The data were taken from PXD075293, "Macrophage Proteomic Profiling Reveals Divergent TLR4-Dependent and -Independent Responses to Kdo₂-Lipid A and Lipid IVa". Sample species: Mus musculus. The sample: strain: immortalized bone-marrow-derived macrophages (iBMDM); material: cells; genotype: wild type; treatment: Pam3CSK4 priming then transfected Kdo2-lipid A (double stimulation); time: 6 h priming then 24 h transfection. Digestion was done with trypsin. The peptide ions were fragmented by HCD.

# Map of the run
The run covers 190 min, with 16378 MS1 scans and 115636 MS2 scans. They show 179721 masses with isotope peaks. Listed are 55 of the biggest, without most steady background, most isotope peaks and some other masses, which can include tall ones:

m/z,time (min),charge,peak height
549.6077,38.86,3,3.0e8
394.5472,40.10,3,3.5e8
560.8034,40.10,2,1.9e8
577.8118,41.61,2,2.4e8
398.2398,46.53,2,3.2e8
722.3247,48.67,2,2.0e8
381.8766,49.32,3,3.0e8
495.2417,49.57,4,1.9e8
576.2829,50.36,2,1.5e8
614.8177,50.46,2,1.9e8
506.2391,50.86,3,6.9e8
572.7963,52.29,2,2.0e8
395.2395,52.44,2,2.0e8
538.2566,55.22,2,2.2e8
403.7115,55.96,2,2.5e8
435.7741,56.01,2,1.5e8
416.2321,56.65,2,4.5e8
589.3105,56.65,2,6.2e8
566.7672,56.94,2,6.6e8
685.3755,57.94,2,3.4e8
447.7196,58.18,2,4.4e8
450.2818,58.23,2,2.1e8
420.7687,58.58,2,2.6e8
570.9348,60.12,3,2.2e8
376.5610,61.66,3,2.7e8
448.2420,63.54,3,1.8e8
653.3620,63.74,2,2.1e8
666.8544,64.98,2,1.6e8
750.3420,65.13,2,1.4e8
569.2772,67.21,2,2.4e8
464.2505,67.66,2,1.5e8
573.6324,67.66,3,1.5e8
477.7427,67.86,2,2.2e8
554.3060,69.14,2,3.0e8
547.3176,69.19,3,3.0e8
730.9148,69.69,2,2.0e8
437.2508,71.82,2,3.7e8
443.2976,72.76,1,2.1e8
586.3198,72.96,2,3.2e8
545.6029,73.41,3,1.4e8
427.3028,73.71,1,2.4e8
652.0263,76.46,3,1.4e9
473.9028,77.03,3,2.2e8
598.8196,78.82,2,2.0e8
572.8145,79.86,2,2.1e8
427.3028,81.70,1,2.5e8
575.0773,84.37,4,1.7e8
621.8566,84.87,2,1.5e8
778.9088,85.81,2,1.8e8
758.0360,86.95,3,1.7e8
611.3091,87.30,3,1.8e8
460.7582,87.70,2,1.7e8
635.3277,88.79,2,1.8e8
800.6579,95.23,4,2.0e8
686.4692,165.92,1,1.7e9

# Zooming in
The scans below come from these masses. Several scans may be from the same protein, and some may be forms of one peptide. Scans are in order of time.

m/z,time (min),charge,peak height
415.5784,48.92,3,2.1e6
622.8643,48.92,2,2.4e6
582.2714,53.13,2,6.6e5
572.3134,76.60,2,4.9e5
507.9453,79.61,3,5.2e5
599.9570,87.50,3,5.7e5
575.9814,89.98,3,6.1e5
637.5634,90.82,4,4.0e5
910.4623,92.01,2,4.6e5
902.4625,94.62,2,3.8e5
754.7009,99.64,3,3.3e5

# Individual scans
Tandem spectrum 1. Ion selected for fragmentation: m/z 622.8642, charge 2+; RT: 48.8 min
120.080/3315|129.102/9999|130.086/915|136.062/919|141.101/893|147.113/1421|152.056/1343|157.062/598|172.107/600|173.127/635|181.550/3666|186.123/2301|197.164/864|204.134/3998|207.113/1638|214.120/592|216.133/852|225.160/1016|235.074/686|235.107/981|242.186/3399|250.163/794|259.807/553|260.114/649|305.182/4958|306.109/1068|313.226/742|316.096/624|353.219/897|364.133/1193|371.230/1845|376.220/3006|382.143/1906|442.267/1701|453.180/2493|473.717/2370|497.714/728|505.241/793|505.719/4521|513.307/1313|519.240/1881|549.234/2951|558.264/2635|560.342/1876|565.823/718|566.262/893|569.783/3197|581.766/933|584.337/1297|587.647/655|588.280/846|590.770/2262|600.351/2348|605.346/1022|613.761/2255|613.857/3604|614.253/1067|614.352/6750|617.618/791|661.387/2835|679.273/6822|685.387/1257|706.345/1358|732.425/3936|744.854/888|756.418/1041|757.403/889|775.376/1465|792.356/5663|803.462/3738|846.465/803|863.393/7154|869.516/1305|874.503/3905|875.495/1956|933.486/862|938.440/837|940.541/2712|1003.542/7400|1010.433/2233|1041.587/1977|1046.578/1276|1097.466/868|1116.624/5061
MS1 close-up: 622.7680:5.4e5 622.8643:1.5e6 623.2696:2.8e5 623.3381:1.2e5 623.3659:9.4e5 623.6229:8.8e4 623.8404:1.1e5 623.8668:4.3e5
Annotation: 147.113 = y1 +K, 661.387 = y7, 732.425 = y8 +A, 1116.624 = y12, 216.133 = b2 +KS, 513.307 = b5 +SLP, 584.337 = b6 +A, 756.418 = b8 +AT, 129.102 = y1-H2O, 130.086 = y1-NH3, 613.857 = precursor-H2O^2+, 614.352 = precursor-NH3^2+
Best hit: KSSLPAATAAVTK
Estimated confidence: favoured
Also possible: KLQETKELQK (outside chance)
More than one peptide fits the precursor and some of the fragments.
Protein: Usherin (Ush2A, Q2QI47), if the peptide is right

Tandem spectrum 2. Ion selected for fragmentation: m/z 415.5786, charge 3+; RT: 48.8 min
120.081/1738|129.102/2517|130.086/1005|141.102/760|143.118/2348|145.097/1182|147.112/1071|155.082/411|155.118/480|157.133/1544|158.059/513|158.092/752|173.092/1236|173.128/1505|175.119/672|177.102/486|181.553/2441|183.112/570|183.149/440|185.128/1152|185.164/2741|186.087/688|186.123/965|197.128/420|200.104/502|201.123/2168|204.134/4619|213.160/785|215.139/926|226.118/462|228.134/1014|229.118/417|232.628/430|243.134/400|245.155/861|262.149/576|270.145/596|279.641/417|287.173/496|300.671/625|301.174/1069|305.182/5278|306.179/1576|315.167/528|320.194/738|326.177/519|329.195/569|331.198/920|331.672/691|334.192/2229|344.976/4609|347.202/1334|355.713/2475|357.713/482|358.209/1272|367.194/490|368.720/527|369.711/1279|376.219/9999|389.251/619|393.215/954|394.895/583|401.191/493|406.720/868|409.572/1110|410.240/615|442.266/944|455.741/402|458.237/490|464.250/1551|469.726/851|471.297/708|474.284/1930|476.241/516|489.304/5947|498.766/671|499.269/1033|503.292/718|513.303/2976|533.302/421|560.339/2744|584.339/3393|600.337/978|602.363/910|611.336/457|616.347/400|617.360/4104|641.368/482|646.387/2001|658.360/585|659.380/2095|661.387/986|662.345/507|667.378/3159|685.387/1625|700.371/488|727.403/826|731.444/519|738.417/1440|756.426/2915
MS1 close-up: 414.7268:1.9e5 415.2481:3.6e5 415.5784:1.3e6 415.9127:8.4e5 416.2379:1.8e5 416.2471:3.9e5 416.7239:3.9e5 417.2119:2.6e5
Annotation: 147.112 = y1 +K, 489.304 = y5, 245.155 = y5^2+, 560.339 = y6 +A, 661.387 = y7 +T, 331.198 = y7^2+, 513.303 = b5, 584.339 = b6 +A, 685.387 = b7 +T, 756.426 = b8 +A, 129.102 = y1-H2O, 130.086 = y1-NH3, 201.123 = y4-NH3^2+, 471.297 = y5-H2O, 357.713 = y8-H2O^2+, 667.378 = b7-H2O, 334.192 = b7-H2O^2+, 738.417 = b8-H2O, 369.711 = b8-H2O^2+, 409.572 = precursor-H2O^3+, 270.145 = PAT internal, 315.167 = ATAA internal
Best hit: KSSLPATAAAVTK
Estimated confidence: uncertain
Also possible: KSSLPAATAAVTK (outside chance)
The peaks leave doubt about the order of one residue pair.

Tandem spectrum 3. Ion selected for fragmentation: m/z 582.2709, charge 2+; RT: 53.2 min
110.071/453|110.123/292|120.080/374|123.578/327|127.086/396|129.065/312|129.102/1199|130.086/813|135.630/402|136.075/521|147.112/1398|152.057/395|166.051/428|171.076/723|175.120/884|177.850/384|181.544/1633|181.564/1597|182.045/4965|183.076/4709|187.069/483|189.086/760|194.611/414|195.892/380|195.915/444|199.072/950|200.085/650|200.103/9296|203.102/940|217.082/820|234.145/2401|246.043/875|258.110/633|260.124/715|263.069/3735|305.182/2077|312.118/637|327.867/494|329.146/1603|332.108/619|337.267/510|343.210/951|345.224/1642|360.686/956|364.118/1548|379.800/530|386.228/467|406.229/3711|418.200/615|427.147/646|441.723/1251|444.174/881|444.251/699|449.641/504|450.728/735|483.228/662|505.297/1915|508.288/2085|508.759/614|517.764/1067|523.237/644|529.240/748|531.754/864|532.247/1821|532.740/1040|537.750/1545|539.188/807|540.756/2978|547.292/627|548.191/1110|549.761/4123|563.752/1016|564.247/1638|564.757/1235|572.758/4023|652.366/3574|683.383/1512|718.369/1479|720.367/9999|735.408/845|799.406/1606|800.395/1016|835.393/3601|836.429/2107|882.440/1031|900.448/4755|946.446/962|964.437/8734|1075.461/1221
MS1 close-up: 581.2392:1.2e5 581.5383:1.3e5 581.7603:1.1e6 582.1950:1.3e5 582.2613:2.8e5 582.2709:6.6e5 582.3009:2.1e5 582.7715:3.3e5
Annotation: 175.120 = y1 +R, 345.224 = y3 +GL, 508.288 = y4 +Y, 720.367 = y6 +PD, 360.686 = y6^2+, 835.393 = y7 +D, 418.200 = y7^2+, 964.437 = y8 +E, 200.103 = b2 +AQ, 329.146 = b3 +E, 444.174 = b4 +D, 1075.461 = y9-NH3, 537.750 = y9-H2O^2+, 183.076 = b2-NH3, 312.118 = b3-NH3, 427.147 = b4-NH3, 136.075 = Imm-Y
Best hit: AQEDPDYGLR
Estimated confidence: secure
Protein: Catalase (Cat, P24270)

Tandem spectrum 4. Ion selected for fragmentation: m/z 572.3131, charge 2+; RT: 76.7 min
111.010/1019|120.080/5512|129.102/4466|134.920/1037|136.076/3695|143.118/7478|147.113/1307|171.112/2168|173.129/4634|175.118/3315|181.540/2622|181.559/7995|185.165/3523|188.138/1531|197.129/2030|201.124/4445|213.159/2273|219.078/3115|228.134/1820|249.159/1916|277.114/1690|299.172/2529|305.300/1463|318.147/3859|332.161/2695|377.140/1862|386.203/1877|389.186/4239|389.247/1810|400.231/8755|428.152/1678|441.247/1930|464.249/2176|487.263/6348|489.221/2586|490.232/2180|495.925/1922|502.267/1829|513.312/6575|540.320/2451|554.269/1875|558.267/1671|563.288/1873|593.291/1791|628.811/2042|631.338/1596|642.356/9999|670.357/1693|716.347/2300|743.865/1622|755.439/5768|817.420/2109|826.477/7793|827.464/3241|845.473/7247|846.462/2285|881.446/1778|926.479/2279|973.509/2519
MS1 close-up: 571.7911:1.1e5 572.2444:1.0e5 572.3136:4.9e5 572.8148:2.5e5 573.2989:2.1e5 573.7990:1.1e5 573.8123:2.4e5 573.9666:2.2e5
Annotation: 175.118 = y1 +R, 400.231 = y3 +PQ, 513.312 = y4 +L, 642.356 = y5 +E, 755.439 = y6 +L, 826.477 = y7 +A, 973.509 = y8 +M[+15.9949], 487.263 = y8^2+, 171.112 = b2 +GL, 318.147 = b3 +M[+15.9949], 389.186 = b4 +A, 502.267 = b5 +L, 143.118 = a2, 332.161 = LM[+15.9949]A internal
Best hit: GLM[+15.9949]ALELPQR
Estimated confidence: secure
Protein: Nuclear pore complex protein Nup88 (Nup88, Q8CEC0)

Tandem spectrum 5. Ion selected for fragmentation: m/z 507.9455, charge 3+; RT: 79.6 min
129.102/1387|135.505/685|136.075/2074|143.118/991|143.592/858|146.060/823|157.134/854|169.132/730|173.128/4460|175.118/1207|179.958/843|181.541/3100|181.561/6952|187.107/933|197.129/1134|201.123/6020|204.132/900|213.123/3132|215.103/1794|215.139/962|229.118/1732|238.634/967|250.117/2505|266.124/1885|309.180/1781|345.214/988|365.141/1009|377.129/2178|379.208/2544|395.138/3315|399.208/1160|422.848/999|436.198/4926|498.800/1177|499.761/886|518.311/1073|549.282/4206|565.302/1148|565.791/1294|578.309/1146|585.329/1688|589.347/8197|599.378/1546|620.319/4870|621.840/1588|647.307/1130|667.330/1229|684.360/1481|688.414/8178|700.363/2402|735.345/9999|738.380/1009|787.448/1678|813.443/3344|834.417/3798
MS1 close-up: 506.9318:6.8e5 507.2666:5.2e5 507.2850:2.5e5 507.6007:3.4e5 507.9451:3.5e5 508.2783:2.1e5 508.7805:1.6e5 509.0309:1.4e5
Annotation: 175.118 = y1 +R, 436.198 = y3 +C[+57.0215]T, 549.282 = y4 +I, 620.319 = y5 +A, 735.345 = y6 +D, 834.417 = y7 +V, 266.124 = b2 +HQ, 379.208 = b3 +L, 238.634 = b4^2+ +P, 589.347 = b5 +L, 688.414 = b6 +V, 187.107 = VD-CO internal, 215.103 = VD internal
Best hit: HQLPLVVDAIC[+57.0215]TR
Estimated confidence: secure
Protein: Rabankyrin-5 (Ankfy1, Q810B6)

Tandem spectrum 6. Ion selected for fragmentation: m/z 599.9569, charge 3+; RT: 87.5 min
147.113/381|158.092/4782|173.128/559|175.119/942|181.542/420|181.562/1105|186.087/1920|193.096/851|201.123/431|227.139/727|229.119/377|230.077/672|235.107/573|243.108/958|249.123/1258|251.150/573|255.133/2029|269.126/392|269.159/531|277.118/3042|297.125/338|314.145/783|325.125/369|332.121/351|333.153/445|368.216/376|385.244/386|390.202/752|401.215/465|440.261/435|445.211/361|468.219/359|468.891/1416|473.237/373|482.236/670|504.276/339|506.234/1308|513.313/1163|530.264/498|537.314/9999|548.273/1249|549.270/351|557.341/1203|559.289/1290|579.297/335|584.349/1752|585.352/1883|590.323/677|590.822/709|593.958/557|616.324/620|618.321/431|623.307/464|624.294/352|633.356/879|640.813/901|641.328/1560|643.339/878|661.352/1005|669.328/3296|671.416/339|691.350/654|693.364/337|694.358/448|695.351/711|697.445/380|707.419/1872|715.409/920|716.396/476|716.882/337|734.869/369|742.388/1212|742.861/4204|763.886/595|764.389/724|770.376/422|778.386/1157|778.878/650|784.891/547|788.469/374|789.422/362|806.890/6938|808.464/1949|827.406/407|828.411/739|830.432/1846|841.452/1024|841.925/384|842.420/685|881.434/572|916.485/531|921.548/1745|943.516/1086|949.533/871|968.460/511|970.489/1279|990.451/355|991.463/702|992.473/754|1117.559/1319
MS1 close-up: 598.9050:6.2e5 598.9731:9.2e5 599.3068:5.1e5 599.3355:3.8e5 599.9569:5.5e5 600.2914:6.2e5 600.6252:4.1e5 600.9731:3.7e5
Annotation: 175.119 = y1 +R, 504.276 = y4 +DIT, 641.328 = y5 +H, 742.388 = y6 +T, 841.452 = y7 +V, 970.489 = y8 +E, 1117.559 = y9 +F, 559.289 = y9^2+, 640.813 = y10^2+ +Y, 669.328 = y11^2+ +G, 742.861 = y12^2+ +F, 778.386 = y13^2+ +A, 806.890 = y14^2+ +G, 842.420 = y15^2+ +A, 186.087 = b2 +[+57.0215]-GA, 243.108 = b3 +G, 314.145 = b4 +A, 158.092 = a2, 593.958 = precursor-H2O^3+, 333.153 = GAFG internal
Best hit: [+57.0215]-GAGAFGYFEVTHDITR
Estimated confidence: favoured
Protein: Catalase (Cat, P24270), if the peptide is right

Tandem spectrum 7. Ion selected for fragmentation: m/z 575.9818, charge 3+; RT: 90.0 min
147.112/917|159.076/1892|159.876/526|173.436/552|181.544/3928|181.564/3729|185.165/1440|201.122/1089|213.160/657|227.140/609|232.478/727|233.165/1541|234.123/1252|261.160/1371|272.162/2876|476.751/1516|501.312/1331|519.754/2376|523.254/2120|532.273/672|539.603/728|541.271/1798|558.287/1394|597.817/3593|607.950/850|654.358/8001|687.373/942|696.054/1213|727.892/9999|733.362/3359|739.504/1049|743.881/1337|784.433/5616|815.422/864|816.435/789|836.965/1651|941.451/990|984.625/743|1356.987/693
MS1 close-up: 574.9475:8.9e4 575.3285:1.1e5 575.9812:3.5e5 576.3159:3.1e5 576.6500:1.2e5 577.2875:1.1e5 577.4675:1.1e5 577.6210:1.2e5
Annotation: 501.312 = y4, 687.373 = y6 +AD, 476.751 = y8^2+ +HQ, 541.271 = y9^2+ +E, 597.817 = y10^2+ +L, 654.358 = y11^2+ +L, 727.892 = y12^2+ +F, 784.433 = y13^2+ +L, 159.076 = b2 +SA, 272.162 = b3 +L, 532.273 = y9-H2O^2+, 233.165 = LF-CO internal, 261.160 = LF internal
Best hit: SALFLLEHQADINVR
Estimated confidence: secure
Protein: Rabankyrin-5 (Ankfy1, Q810B6)

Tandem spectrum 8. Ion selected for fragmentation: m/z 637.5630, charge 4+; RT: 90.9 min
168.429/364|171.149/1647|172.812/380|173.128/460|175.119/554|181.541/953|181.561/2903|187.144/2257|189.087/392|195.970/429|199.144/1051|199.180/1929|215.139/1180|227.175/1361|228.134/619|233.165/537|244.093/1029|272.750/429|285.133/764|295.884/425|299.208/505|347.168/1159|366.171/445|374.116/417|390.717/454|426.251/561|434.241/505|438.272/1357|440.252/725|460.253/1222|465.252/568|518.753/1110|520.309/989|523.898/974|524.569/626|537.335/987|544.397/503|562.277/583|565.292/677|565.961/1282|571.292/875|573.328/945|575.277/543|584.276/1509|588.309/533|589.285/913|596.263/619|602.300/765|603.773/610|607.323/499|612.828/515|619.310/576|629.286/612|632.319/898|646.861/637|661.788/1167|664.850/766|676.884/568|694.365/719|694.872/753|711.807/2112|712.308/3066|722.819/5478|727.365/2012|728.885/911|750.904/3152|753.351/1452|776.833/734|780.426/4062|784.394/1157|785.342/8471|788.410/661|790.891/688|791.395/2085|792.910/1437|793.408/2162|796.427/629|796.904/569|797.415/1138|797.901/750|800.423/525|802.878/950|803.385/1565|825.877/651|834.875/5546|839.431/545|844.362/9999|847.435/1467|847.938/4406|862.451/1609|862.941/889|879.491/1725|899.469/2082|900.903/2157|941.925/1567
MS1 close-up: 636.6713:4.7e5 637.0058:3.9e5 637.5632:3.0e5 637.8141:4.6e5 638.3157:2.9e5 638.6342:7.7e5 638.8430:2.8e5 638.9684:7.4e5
Annotation: 175.119 = y1 +R, 603.773 = y9^2+, 711.807 = y11^2+ +TD, 785.342 = y12^2+ +F, 523.898 = y12^3+, 834.875 = y13^2+ +V, 941.925 = y15^2+ +DV, 438.272 = b4, 537.335 = b5 +V, 780.426 = b7 +QD, 879.491 = b8 +V, 776.833 = y12-NH3^2+, 802.878 = y13-CH4SO^2+, 825.877 = y13-H2O^2+, 712.308 = y11^2+ iso1, 803.385 = y13-CH4SO^2+ iso1
Best hit: [+57.0215]-GPLLVQDVVFTDEM[+15.9949]AHFDRER
Estimated confidence: outside chance
Protein: Catalase (Cat, P24270), if the peptide is right

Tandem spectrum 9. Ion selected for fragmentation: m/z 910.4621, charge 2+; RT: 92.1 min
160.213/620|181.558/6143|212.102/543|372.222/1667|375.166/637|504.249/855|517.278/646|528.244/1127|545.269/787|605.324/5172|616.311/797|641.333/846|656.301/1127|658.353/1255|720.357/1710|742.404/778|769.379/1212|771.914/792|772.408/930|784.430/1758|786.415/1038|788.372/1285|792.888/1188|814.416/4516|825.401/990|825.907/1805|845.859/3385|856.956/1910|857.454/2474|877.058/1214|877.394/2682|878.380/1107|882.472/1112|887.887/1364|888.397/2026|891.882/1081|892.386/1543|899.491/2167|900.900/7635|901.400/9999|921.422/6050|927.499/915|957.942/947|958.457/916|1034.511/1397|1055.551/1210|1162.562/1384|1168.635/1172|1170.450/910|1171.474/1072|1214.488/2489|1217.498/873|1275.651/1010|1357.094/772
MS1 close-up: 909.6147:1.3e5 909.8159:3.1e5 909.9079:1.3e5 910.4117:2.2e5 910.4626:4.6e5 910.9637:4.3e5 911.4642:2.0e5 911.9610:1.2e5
Annotation: 921.422 = y7, 1034.511 = y8 +I, 1162.562 = y9 +Q, 1275.651 = y10 +L, 825.401 = y13^2+ +PNY, 545.269 = b5, 658.353 = b6 +L, 786.415 = b7 +Q, 899.491 = b8 +I, 528.244 = b5-NH3, 641.333 = b6-NH3, 769.379 = b7-NH3, 882.472 = b8-NH3, 517.278 = a5, 375.166 = PNY internal, 616.311 = PNYLQ internal, 825.907 = y13^2+ iso1
Best hit: LGPNYLQIP[+15.9949]VNC[+57.0215]PYR
Estimated confidence: outside chance
Also possible: LGPNYLQIPVNC[+57.0215]P[+15.9949]YR (outside chance)
These differ only in where the modification sits.
Protein: Catalase (Cat, P24270), if the peptide is right

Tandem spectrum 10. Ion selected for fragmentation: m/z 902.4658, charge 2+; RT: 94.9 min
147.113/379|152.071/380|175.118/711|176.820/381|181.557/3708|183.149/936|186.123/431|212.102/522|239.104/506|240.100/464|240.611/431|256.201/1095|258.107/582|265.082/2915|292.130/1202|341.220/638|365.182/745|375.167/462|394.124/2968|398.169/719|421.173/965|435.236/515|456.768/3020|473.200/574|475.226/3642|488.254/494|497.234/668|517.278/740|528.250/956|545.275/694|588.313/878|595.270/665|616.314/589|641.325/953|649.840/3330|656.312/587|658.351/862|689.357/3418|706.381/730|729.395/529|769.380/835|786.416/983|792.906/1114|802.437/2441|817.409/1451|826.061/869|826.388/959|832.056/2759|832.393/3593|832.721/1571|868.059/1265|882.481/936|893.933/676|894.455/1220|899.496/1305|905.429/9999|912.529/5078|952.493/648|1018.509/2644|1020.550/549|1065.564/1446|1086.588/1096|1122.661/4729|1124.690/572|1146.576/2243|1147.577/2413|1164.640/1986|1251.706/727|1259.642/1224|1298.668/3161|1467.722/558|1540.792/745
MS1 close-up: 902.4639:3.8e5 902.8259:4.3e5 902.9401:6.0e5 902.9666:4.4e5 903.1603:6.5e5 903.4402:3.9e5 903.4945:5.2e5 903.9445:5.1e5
Annotation: 175.118 = y1 +R, 435.236 = y3 +PY, 595.270 = y4 +C[+57.0215], 905.429 = y7 +PVN, 1018.509 = y8 +I, 1146.576 = y9 +Q, 1259.642 = y10 +L, 817.409 = y13^2+ +PNY, 545.275 = b5, 658.351 = b6 +L, 786.416 = b7 +Q, 899.496 = b8 +I, 365.182 = b4-NH3, 528.250 = b5-NH3, 641.325 = b6-NH3, 769.380 = b7-NH3, 882.481 = b8-NH3, 517.278 = a5, 893.933 = precursor-NH3^2+, 375.167 = PNY internal, 729.395 = PNYLQI internal, 1147.577 = y9 iso1
Best hit: LGPNYLQIPVNC[+57.0215]PYR
Estimated confidence: secure
Protein: Catalase (Cat, P24270)

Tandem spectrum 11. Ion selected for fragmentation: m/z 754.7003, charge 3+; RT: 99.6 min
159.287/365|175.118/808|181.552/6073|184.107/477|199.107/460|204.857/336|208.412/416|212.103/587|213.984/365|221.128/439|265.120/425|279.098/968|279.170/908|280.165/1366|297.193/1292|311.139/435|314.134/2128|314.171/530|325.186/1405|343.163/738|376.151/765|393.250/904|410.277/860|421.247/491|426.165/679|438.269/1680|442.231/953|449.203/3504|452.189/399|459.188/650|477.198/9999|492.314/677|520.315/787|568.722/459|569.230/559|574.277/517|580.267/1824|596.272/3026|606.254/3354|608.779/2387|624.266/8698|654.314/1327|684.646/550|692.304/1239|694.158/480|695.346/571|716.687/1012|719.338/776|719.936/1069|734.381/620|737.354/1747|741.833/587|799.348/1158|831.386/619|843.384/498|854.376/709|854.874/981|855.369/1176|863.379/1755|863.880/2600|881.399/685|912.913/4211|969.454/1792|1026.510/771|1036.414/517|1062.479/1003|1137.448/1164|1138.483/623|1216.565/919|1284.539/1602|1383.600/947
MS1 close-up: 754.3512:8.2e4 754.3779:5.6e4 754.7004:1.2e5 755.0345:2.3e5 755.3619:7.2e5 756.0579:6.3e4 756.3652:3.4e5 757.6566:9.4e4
Annotation: 175.118 = y1 +R, 574.277 = y4 +HFD, 1036.414 = y8, 1137.448 = y9 +T, 569.230 = y9^2+, 1284.539 = y10 +F, 1383.600 = y11 +V, 692.304 = y11^2+, 741.833 = y12^2+ +V, 799.348 = y13^2+ +D, 863.379 = y14^2+ +Q, 912.913 = y15^2+ +V, 969.454 = y16^2+ +L, 716.687 = y18^3+ +PL, 212.103 = b2 +[+57.0215]-GP, 325.186 = b3 +L, 438.269 = b4 +L, 452.189 = y7-H2O^2+, 854.376 = y14-H2O^2+, 854.874 = y14-NH3^2+, 184.107 = a2, 297.193 = a3, 410.277 = a4, 314.171 = DVV internal, 343.163 = VQD internal, 442.231 = VQDV internal, 855.369 = y14-NH3^2+ iso1, 863.880 = y14^2+ iso1
Best hit: [+57.0215]-GPLLVQDVVFTDEM[+15.9949]AHFDR
Estimated confidence: uncertain
Protein: Catalase (Cat, P24270), if the peptide is right

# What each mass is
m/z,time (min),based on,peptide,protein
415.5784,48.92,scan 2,KSSLPATAAAVTK (uncertain),-
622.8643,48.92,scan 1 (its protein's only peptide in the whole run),KSSLPAATAAVTK (uncertain),"Ush2A, if the peptide is right (rests on one peptide)"
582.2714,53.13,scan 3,AQEDPDYGLR,Cat
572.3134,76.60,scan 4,GLM[+15.9949]ALELPQR,Nup88
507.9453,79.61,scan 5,HQLPLVVDAIC[+57.0215]TR,Ankfy1
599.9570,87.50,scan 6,[+57.0215]-GAGAFGYFEVTHDITR (uncertain),"Cat, if the peptide is right"
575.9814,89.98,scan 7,SALFLLEHQADINVR,Ankfy1
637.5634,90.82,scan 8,[+57.0215]-GPLLVQDVVFTDEM[+15.9949]AHFDRER (only a guess),"Cat, if the peptide is right"
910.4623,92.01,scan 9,LGPNYLQIP[+15.9949]VNC[+57.0215]PYR (only a guess),"Cat, if the peptide is right"
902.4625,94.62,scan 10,LGPNYLQIPVNC[+57.0215]PYR,Cat
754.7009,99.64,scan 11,[+57.0215]-GPLLVQDVVFTDEM[+15.9949]AHFDR (uncertain),"Cat, if the peptide is right"

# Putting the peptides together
- Scans 3 and 10: 2 peptides of Catalase (Cat, P24270). These scans cover residues 254-263 and 366-380 of its 527 residues. Scans 6, 8, 9 and 11 may belong here too.
- Scans 5 and 7: 2 peptides of Rabankyrin-5 (Ankfy1, Q810B6). These scans cover residues 637-651 and 665-677 of its 1169 residues.